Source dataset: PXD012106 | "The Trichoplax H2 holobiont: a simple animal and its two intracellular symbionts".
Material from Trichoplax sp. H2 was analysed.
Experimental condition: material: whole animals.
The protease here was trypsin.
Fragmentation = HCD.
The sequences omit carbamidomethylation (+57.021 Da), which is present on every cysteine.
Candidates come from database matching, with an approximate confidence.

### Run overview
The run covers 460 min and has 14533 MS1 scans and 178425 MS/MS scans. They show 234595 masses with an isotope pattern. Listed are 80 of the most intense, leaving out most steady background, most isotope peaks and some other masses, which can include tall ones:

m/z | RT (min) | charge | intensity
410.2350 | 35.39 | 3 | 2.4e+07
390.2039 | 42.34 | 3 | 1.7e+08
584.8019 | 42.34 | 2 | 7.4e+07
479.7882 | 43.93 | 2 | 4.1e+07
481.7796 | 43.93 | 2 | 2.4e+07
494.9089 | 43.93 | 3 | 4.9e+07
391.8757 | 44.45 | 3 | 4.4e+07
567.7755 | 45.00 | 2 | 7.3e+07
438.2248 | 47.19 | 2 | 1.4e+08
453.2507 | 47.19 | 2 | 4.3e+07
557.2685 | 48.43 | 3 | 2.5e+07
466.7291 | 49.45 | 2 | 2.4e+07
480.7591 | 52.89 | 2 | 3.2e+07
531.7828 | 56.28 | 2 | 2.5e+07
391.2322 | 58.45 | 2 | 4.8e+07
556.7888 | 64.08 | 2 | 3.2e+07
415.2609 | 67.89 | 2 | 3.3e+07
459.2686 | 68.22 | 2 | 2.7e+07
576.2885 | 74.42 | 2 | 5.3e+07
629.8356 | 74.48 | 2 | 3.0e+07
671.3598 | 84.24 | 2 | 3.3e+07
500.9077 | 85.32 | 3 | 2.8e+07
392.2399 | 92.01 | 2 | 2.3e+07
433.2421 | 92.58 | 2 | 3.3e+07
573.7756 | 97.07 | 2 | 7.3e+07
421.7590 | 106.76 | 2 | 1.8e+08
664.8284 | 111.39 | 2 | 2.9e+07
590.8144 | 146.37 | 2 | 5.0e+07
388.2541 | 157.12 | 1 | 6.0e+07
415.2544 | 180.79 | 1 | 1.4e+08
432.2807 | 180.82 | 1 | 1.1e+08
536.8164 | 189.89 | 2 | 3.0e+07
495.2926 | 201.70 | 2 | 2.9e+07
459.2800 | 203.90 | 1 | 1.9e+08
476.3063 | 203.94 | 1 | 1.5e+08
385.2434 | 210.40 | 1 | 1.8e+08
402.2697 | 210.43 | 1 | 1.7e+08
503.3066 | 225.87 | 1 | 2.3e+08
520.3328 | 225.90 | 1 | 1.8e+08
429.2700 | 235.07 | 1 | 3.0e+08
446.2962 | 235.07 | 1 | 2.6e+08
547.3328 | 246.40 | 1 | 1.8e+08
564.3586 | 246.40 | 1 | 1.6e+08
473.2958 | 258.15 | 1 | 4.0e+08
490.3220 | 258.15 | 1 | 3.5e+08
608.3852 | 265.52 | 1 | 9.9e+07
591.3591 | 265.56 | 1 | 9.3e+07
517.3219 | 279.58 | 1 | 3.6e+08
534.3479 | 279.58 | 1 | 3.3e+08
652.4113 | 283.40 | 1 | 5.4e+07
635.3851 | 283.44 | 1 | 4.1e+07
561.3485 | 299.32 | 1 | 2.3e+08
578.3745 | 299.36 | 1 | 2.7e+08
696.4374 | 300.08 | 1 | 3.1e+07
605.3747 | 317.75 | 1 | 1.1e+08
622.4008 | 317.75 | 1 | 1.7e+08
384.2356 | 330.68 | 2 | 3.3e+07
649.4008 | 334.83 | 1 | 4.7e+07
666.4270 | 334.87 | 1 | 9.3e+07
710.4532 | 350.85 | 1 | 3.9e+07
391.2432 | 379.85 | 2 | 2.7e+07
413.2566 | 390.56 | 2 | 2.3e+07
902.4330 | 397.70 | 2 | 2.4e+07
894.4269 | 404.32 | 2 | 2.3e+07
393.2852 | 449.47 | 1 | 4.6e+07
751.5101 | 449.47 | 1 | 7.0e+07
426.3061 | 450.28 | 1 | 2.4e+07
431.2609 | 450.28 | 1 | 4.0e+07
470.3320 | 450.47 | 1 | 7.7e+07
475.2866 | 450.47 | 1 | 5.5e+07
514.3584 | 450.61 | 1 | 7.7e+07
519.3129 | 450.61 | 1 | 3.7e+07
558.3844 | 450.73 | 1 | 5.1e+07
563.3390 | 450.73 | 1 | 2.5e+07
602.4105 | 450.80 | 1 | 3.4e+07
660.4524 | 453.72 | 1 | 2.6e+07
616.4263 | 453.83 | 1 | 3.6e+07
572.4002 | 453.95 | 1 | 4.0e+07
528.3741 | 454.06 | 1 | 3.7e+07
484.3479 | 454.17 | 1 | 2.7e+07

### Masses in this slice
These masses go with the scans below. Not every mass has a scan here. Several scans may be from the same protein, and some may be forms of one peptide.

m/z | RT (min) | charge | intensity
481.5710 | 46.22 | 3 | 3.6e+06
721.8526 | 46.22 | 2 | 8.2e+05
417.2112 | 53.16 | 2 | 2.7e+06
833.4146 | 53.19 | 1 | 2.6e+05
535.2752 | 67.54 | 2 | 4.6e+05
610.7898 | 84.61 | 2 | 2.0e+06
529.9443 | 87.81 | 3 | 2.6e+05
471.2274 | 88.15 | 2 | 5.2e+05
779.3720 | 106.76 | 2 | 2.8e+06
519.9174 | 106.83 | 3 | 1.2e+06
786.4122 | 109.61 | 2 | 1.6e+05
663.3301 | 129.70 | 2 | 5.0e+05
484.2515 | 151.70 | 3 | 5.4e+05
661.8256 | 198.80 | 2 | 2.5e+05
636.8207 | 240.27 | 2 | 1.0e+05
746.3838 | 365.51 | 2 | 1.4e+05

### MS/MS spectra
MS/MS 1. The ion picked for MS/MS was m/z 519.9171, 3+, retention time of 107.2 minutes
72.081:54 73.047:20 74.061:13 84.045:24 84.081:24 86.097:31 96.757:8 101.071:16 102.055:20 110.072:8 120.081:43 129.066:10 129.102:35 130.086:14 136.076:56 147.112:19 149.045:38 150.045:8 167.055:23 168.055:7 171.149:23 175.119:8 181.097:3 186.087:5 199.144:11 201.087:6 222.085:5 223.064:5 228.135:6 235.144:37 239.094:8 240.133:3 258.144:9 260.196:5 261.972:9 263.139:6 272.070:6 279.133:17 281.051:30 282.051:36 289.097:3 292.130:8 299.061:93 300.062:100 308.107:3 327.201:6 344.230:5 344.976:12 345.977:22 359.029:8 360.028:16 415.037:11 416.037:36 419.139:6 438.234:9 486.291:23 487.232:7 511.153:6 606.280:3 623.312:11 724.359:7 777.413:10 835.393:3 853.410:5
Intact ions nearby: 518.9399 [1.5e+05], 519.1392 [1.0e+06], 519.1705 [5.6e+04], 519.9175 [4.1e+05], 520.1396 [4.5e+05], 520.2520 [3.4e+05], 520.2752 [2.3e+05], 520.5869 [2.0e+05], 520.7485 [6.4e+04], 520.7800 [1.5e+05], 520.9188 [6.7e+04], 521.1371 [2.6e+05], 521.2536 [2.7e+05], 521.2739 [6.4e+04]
Rank 1: VVQCFAETGQYQK
Probability: 0.99
From: Clathrin heavy chain (TRIADDRAFT_51044, B3SAN9, Trichoplax adhaerens)
Ions assigned:
y1 147.11
y1^2 74.06
y3 438.23
y5 623.31
y6 724.36
y7 853.41
b2 199.14
b3 327.20
b4 487.23
y1-18 129.10
y1-17 130.09
y2-17 258.14
y5-17 606.28
y7-18 835.39
a2 171.15
Imm-V 72.08
Imm-E-18 84.05
Imm-K-17 84.08
Imm-Q 101.07
Imm-E 102.06
Imm-F 120.08
Imm-Y 136.08

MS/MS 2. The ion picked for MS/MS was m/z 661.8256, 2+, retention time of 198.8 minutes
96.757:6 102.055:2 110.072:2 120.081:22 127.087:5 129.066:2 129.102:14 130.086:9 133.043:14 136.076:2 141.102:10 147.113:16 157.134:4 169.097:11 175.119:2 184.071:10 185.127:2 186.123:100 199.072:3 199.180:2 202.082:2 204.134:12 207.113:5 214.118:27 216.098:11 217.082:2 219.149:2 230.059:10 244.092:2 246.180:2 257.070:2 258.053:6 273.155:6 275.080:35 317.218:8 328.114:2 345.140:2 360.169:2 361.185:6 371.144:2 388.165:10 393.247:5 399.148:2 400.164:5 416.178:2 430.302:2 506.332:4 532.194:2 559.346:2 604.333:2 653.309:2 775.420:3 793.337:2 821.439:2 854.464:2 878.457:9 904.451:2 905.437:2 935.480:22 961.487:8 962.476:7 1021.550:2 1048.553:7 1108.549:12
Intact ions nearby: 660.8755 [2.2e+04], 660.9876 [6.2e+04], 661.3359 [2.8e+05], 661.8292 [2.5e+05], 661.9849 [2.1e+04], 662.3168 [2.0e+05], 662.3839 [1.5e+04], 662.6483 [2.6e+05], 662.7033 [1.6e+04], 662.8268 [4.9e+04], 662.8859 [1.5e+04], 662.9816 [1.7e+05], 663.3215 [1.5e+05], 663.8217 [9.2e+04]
Rank 1: CNLGGAEDLFVK
Probability: 0.99
From: Clathrin heavy chain (TRIADDRAFT_51044, B3SAN9, Trichoplax adhaerens)
Ions assigned:
y1 147.11
y2 246.18
y3 393.25
y4 506.33
y7 821.44
y8 878.46
y9 935.48
y10 1048.55
b2 275.08
b3 388.17
y1-18 129.10
y1-17 130.09
y5-17 604.33
b2-18 257.07
b2-17 258.05
a1 133.04
a3 360.17
parent-17^2 653.31
Imm-E 102.06
Imm-F 120.08
Probable second peptide in the scan: NVFGETDEIIGK, charge 2, m/z 661.33; its peaks: y2 204.13, b2 214.12, y3 317.22, b3 361.19, y4 430.30, y5 559.35, y7 775.42, y9 961.49, y10 1108.55

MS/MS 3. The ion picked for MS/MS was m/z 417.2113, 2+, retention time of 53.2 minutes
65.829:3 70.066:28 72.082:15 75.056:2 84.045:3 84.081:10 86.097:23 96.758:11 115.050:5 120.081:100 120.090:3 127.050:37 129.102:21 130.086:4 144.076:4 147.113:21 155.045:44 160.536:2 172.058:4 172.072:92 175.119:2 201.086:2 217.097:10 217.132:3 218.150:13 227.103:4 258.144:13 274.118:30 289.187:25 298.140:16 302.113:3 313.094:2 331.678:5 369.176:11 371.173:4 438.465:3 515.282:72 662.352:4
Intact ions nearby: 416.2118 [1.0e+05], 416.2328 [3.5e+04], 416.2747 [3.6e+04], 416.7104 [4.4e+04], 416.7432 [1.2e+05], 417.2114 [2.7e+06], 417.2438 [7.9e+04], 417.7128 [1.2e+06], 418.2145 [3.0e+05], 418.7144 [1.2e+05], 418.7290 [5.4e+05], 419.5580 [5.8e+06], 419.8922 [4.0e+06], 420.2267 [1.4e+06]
Rank 1: GNFPEAAK
Probability: 0.99
From: Clathrin heavy chain (TRIADDRAFT_51044, B3SAN9, Trichoplax adhaerens)
Ions assigned:
y1 147.11
y2 218.15
y3 289.19
y5 515.28
y5^2 258.14
y6 662.35
y6^2 331.68
b2 172.07
y1-18 129.10
y1-17 130.09
b2-17 155.05
b3-17 302.11
a2 144.08
internal-EA 201.09
internal-PE 227.10
internal-PEA 298.14
internal-PEAA 369.18
Imm-P 70.07
Imm-E-18 84.05
Imm-K-17 84.08
Imm-F 120.08

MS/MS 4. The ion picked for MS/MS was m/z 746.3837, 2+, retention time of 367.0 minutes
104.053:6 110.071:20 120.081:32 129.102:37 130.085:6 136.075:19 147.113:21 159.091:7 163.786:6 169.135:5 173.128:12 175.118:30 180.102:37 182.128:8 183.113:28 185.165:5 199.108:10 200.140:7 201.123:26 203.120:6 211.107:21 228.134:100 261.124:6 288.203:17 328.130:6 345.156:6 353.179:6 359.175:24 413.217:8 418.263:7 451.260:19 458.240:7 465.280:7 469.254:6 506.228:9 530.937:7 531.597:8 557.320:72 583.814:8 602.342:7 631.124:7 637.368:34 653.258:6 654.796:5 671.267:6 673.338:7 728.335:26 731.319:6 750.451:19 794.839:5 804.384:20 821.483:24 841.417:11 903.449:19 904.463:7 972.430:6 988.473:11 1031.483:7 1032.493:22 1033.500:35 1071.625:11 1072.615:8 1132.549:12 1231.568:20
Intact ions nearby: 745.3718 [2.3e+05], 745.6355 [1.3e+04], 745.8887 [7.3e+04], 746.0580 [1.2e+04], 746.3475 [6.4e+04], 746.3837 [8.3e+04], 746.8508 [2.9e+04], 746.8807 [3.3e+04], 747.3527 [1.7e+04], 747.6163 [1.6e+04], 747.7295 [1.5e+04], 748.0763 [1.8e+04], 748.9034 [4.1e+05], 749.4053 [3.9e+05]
Rank 1: (pyro)-QVDPTM(ox)ALSVYLR
Probability: 0.90
From: Clathrin heavy chain (TRIADDRAFT_51044, B3SAN9, Trichoplax adhaerens)
Ions assigned:
y1 175.12
y2 288.20
y3 451.26
y5 637.37
y6 750.45
y7 821.48
y10^2 583.81
b2 211.11
b6 671.27
b5-18 506.23
b6-18 653.26
a2 183.11
Imm-M 104.05
Imm-Y 136.08

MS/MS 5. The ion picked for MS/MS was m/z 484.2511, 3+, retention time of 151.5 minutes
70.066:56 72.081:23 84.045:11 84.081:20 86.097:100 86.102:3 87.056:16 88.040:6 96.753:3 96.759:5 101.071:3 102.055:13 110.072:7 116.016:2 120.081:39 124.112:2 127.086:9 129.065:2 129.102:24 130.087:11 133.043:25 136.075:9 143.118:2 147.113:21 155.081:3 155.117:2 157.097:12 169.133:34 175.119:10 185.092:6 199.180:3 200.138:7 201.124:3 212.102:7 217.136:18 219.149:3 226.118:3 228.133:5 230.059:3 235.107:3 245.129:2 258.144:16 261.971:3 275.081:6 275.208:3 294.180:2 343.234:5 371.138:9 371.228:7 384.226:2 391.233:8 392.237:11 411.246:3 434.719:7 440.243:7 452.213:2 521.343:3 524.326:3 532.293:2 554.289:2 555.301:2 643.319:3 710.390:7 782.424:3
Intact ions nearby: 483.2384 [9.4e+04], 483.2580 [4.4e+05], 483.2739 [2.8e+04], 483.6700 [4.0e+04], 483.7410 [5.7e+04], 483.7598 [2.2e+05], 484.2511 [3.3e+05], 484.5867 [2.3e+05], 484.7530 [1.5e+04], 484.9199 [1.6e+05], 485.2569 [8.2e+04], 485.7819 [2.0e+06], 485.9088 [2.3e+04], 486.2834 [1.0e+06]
Against scan 2, this peptide measures about 128.09 Da heavier. Shared peaks include scan 2's b2 and y1. Moved by the same mass: that scan's y3 to 521.34 (y4 here).
Rank 1: CNLGGAEDLFVKK
Probability: 0.90
From: Clathrin heavy chain (TRIADDRAFT_51044, B3SAN9, Trichoplax adhaerens)
Ions assigned:
y1 147.11
y2 275.21
y4 521.34
y10^2 532.29
b2 275.08
y1-18 129.10
y1-17 130.09
b3-17 371.14
a1 133.04
internal-LGG 228.13
Imm-V 72.08
Imm-E-18 84.05
Imm-K-17 84.08
Imm-L/I 86.10
Imm-N 87.06
Imm-D 88.04
Imm-E 102.06
Imm-F 120.08

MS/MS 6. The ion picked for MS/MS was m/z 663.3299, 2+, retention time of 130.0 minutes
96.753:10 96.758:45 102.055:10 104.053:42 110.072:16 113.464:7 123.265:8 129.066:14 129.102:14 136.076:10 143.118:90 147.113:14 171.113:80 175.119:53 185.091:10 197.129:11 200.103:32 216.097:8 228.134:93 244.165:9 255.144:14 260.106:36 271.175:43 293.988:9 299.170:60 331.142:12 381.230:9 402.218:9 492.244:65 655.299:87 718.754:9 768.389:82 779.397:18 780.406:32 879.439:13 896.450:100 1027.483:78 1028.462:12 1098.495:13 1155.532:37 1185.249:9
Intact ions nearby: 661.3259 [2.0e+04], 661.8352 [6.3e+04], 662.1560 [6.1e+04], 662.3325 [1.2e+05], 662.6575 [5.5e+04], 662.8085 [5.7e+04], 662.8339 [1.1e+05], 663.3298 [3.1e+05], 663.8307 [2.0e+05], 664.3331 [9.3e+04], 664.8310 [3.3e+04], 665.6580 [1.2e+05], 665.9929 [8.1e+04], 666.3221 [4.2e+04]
Rank 1: VAGAMQLYSTER
Probability: 0.99
From: Clathrin heavy chain (TRIADDRAFT_51044, B3SAN9, Trichoplax adhaerens)
Ions assigned:
y1 175.12
y4 492.24
y5 655.30
y6 768.39
y7 896.45
y8 1027.48
y10 1155.53
b2 171.11
b3 228.13
b4 299.17
a2 143.12
a4 271.18
internal-AG 129.07
internal-AGA 200.10
internal-MQ 260.11
internal-AMQ 331.14
Imm-E 102.06
Imm-M 104.05
Imm-Y 136.08

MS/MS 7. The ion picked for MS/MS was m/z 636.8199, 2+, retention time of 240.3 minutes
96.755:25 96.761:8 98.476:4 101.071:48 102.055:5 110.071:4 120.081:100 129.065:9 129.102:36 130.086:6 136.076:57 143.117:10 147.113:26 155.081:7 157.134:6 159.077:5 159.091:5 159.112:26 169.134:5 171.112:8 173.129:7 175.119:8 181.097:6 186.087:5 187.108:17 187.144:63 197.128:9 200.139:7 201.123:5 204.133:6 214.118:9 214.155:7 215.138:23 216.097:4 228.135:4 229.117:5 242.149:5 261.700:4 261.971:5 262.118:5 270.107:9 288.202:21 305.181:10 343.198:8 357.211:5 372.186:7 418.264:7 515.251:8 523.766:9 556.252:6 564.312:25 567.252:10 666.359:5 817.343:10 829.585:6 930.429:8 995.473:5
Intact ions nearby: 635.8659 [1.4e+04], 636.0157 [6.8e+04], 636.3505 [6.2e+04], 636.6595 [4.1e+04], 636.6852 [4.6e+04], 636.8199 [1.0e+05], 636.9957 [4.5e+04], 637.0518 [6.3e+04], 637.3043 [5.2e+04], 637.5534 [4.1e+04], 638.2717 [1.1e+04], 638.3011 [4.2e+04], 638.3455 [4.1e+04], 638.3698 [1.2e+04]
Rank 1: TLQIFNFDM(ox)K
Probability: 0.99
From: Clathrin heavy chain (TRIADDRAFT_51044, B3SAN9, Trichoplax adhaerens)
Ions assigned:
y1 147.11
y4 556.25
y6 817.34
y7 930.43
b2 215.14
b3 343.20
y1-18 129.10
y1-17 130.09
b2-18 197.13
a2 187.14
Imm-Q 101.07
Imm-F 120.08

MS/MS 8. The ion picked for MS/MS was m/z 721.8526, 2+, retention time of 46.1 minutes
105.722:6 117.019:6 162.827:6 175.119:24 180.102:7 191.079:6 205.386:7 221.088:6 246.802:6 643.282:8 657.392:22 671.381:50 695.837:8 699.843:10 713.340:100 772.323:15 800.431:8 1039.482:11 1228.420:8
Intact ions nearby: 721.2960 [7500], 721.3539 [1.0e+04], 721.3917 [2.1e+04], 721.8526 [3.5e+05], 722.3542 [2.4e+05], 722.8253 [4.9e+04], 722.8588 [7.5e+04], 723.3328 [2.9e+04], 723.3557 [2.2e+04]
Rank 1: NNREEEGPLQTR
Probability: 0.90
From: Clathrin heavy chain (TRIADDRAFT_51044, B3SAN9, Trichoplax adhaerens)
Ions assigned:
y1 175.12
y6 671.38
y7 800.43
b5 643.28
b6 772.32
b9 1039.48
parent-17^2 713.34

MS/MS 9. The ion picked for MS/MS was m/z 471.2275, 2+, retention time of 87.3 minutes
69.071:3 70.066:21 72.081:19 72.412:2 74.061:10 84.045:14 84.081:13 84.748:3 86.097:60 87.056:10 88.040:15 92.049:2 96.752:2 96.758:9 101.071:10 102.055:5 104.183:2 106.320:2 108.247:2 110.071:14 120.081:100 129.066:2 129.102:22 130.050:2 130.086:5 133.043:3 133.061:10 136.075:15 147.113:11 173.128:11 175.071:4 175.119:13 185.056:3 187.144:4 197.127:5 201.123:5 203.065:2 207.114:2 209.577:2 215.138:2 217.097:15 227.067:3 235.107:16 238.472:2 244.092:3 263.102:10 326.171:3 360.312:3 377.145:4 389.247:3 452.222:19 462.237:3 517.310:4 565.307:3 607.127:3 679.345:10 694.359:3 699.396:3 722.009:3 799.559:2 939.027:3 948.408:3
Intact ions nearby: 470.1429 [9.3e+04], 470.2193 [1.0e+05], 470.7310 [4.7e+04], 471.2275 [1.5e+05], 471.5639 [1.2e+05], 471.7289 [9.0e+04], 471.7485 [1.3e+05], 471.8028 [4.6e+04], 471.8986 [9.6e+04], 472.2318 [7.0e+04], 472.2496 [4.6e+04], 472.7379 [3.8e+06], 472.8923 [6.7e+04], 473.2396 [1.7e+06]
Rank 1: FDNLYNR
Probability: 0.80
Alternatives: other, 0.20
From: Clathrin heavy chain (TRIADDRAFT_51044, B3SAN9, Trichoplax adhaerens), if the peptide is right
Ions assigned:
y1 175.12
y3 452.22
y4 565.31
y5 679.35
b2 263.10
b3 377.15
a2 235.11
Imm-L/I 86.10
Imm-N 87.06
Imm-D 88.04
Imm-F 120.08
Imm-Y 136.08

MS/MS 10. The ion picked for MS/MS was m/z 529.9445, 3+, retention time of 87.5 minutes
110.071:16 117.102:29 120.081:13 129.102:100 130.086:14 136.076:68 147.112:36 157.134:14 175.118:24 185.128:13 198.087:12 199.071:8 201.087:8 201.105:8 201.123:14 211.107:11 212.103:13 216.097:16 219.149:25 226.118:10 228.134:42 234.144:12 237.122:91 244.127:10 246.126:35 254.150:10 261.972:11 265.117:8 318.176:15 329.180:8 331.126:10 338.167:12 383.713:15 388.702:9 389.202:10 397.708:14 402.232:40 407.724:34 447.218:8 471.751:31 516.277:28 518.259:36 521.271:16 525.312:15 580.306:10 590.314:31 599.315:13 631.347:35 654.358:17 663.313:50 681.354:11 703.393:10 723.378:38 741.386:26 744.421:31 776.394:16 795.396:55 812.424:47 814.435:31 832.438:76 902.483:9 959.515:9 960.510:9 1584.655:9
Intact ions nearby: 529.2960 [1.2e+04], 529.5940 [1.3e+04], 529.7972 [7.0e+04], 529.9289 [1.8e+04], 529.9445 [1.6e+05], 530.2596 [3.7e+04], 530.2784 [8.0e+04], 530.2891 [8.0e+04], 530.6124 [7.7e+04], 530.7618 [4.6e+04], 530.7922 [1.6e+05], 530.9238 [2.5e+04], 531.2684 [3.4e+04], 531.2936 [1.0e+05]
Rank 1: RPISAESAIM(ox)NPASK
Probability: 0.99
From: Clathrin heavy chain (TRIADDRAFT_51044, B3SAN9, Trichoplax adhaerens)
Ions assigned:
y1 147.11
y2 234.14
y4 402.23
y5 516.28
y6 663.31
y7 776.39
y7^2 388.70
b5 525.31
b6 654.36
b7 741.39
b8 812.42
y1-18 129.10
y1-17 130.09
y6-64 599.32
b3-18^2 175.12
b7-18 723.38
b8-17 795.40
b8-18^2 397.71
Probable second peptide in the scan: VGSALLAENGK, charge 2, m/z 529.80; its peaks: b3 244.13, y3 318.18, y4 447.22, y5 518.26, y7 744.42, y10 959.52

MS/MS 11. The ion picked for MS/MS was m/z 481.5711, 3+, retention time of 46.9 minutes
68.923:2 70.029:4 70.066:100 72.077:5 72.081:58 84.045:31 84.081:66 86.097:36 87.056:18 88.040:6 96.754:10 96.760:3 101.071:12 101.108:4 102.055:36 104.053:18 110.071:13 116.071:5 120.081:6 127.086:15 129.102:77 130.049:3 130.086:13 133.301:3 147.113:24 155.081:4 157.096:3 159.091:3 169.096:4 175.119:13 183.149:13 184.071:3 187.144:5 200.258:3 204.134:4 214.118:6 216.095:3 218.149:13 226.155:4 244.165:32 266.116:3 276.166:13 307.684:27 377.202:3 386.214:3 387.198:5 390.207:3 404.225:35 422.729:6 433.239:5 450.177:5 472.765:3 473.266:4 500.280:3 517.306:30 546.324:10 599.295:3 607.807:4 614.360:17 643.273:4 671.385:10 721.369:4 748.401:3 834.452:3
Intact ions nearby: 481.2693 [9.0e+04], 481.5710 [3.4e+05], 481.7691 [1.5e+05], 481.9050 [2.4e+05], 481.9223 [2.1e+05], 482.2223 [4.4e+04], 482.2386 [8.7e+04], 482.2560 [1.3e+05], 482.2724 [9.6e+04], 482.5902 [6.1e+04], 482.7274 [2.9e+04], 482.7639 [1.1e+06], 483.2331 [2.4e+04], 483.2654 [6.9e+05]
The same neutral mass as scan 8, in a different charge state. Shared peaks include that scan's b5, y1 and y6.
Rank 1: NNREEEGPLQTR
Probability: 0.99
From: Clathrin heavy chain (TRIADDRAFT_51044, B3SAN9, Trichoplax adhaerens)
Ions assigned:
y1 175.12
y2 276.17
y3 404.23
y4 517.31
y5 614.36
y5^2 307.68
y6 671.39
y10^2 607.81
b5 643.27
y3-18 386.21
y3-17 387.20
y4-17 500.28
y10-17^2 599.30
a1 87.06
Imm-P 70.07
Imm-E-18 84.05
Imm-L/I 86.10
Imm-Q 101.07
Imm-E 102.06

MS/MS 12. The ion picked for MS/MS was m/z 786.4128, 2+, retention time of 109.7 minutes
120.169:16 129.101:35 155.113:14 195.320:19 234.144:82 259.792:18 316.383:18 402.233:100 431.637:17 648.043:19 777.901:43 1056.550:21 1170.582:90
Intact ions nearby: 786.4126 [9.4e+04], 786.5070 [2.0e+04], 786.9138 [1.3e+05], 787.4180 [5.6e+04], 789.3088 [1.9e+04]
Rank 1: RPISAESAIMNPASK
Probability: 0.60
Alternatives: other, 0.40
From: Clathrin heavy chain (TRIADDRAFT_51044, B3SAN9, Trichoplax adhaerens), if the peptide is right
Ions assigned:
y2 234.14
y4 402.23
b10 1056.55
b11 1170.58
y1-18 129.10
parent-17^2 777.90

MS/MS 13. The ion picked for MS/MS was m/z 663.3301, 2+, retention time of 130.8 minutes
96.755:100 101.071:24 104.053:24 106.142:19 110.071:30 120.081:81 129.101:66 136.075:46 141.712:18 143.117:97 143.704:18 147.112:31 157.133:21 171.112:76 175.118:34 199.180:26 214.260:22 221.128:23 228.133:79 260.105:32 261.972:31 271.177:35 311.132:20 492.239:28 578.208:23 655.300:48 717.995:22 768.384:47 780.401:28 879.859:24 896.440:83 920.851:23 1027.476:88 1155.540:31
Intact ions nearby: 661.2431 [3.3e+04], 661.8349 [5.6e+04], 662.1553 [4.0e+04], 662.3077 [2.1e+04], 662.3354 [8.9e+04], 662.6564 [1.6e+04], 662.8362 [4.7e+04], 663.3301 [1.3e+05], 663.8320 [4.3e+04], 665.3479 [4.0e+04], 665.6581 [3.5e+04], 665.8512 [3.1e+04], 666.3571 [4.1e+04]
Same precursor as scan 6. Shared peaks include scan 6's b3, y1, y4, y5, y6, y7, y8 and y10.
Rank 1: VAGAMQLYSTER
Probability: 0.99
From: Clathrin heavy chain (TRIADDRAFT_51044, B3SAN9, Trichoplax adhaerens)
Ions assigned:
y1 175.12
y4 492.24
y5 655.30
y6 768.38
y7 896.44
y8 1027.48
y10 1155.54
b2 171.11
b3 228.13
a2 143.12
internal-MQ 260.11
Imm-Q 101.07
Imm-M 104.05
Imm-Y 136.08

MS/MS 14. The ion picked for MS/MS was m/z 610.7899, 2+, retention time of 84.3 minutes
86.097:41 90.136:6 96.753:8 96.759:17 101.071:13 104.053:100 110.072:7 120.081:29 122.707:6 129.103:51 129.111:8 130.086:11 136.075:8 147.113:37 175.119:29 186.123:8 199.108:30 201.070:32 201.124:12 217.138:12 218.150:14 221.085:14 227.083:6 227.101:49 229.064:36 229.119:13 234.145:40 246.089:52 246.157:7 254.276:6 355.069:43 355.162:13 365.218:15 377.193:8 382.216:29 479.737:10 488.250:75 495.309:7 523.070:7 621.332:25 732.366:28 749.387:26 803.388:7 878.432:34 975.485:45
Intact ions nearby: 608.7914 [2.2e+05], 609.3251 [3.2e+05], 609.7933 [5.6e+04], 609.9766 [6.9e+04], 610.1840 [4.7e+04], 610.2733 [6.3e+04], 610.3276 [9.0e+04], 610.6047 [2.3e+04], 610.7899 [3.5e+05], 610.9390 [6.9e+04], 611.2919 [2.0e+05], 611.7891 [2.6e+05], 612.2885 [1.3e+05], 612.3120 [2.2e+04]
Rank 1: MNPEQGAQFAK
Probability: 0.99
From: Clathrin heavy chain (TRIADDRAFT_51044, B3SAN9, Trichoplax adhaerens)
Ions assigned:
y1 147.11
y2 218.15
y3 365.22
y6 621.33
y7 749.39
y8 878.43
y9 975.49
y9^2 488.25
b2 246.09
y1-18 129.10
y1-17 130.09
y2-17 201.12
y7-17 732.37
y9-17^2 479.74
b2-17 229.06
internal-PE-28 199.11
internal-PE 227.10
internal-PEQ 355.16
Imm-Q 101.07
Imm-M 104.05
Imm-F 120.08

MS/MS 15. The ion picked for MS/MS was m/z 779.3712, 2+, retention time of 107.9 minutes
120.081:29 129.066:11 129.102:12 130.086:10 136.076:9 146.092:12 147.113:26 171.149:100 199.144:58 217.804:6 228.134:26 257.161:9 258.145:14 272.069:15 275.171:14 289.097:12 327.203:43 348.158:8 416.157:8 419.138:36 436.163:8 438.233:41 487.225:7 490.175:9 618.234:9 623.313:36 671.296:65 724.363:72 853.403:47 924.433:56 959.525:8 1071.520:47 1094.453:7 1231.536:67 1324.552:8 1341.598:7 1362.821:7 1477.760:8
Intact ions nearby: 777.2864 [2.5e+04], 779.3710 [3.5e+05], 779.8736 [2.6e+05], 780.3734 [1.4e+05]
Same neutral mass as scan 1, at another charge. Shared peaks include that scan's b2, b3, y1, y3, y5, y6 and y7.
Rank 1: VVQCFAETGQYQK
Probability: 0.99
From: Clathrin heavy chain (TRIADDRAFT_51044, B3SAN9, Trichoplax adhaerens)
Ions assigned:
y1 147.11
y2 275.17
y3 438.23
y5 623.31
y6 724.36
y7 853.40
y8 924.43
y9 1071.52
y10 1231.54
b2 199.14
b3 327.20
y1-18 129.10
y1-17 130.09
y2-18 257.16
y2-17 258.15
y11-18 1341.60
y11-18^2 671.30
a2 171.15
internal-VQ 228.13
internal-QC 289.10
internal-QCF 436.16
Imm-F 120.08
Imm-Y 136.08

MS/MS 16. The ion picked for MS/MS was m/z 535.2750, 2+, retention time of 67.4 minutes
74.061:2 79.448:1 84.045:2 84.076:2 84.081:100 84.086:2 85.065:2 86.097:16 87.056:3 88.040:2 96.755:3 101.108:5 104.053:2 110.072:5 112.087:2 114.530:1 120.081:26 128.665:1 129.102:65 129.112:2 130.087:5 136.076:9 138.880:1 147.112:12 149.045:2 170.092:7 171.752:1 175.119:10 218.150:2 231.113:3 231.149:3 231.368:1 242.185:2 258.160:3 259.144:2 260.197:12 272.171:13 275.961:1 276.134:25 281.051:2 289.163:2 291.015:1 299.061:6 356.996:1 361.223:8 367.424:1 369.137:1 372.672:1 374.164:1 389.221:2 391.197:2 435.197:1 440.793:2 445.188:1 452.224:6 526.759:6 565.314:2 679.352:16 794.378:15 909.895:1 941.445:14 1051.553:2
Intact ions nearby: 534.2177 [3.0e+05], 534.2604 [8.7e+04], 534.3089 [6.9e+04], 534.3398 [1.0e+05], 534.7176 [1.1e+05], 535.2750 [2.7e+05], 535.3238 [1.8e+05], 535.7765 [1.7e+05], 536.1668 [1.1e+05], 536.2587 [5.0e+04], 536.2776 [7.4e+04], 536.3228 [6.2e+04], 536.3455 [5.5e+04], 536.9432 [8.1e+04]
Rank 1: KFDNLYNR
Probability: 0.99
From: Clathrin heavy chain (TRIADDRAFT_51044, B3SAN9, Trichoplax adhaerens)
Ions assigned:
y1 175.12
y2 289.16
y3 452.22
y4 565.31
y5 679.35
y6 794.38
y7 941.45
b3 391.20
y3-17 435.20
b2-18 258.16
b2-17 259.14
a1 101.11
parent-17^2 526.76
Imm-K-17 84.08
Imm-L/I 86.10
Imm-N 87.06
Imm-D 88.04
Imm-R-17 112.09
Imm-F 120.08
Imm-R 129.11
Imm-Y 136.08

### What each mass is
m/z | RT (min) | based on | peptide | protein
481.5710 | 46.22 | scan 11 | NNREEEGPLQTR | Clathrin heavy chain (B3SAN9)
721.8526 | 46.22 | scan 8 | NNREEEGPLQTR | Clathrin heavy chain (B3SAN9)
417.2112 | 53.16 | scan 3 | GNFPEAAK | Clathrin heavy chain (B3SAN9)
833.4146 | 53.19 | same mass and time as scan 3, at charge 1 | GNFPEAAK | Clathrin heavy chain (B3SAN9)
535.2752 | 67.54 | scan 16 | KFDNLYNR | Clathrin heavy chain (B3SAN9)
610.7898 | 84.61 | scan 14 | MNPEQGAQFAK | Clathrin heavy chain (B3SAN9)
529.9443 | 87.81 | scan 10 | RPISAESAIM(ox)NPASK | Clathrin heavy chain (B3SAN9)
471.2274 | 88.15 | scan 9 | FDNLYNR (uncertain) | Clathrin heavy chain (B3SAN9), if the peptide is right
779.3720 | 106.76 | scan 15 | VVQCFAETGQYQK | Clathrin heavy chain (B3SAN9)
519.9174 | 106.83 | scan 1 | VVQCFAETGQYQK | Clathrin heavy chain (B3SAN9)
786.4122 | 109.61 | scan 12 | RPISAESAIMNPASK (uncertain) | Clathrin heavy chain (B3SAN9), if the peptide is right
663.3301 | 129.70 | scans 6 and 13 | VAGAMQLYSTER | Clathrin heavy chain (B3SAN9)
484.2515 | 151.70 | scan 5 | CNLGGAEDLFVKK | Clathrin heavy chain (B3SAN9)
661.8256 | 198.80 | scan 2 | CNLGGAEDLFVK | Clathrin heavy chain (B3SAN9)
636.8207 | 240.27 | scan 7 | TLQIFNFDM(ox)K | Clathrin heavy chain (B3SAN9)
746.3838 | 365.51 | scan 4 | (pyro)-QVDPTM(ox)ALSVYLR | Clathrin heavy chain (B3SAN9)

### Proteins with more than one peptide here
- Scans 1, 2, 3, 4, 5, 6, 7, 8, 10, 11, 13, 14, 15 and 16: 11 peptides of Clathrin heavy chain (TRIADDRAFT_51044, B3SAN9, Trichoplax adhaerens). These scans cover residues 64-78, 87-96, 177-188, 357-384, 471-483, 490-502, 526-536 and 574-585 of its 1690 residues. Scans 9 and 12 may belong here too.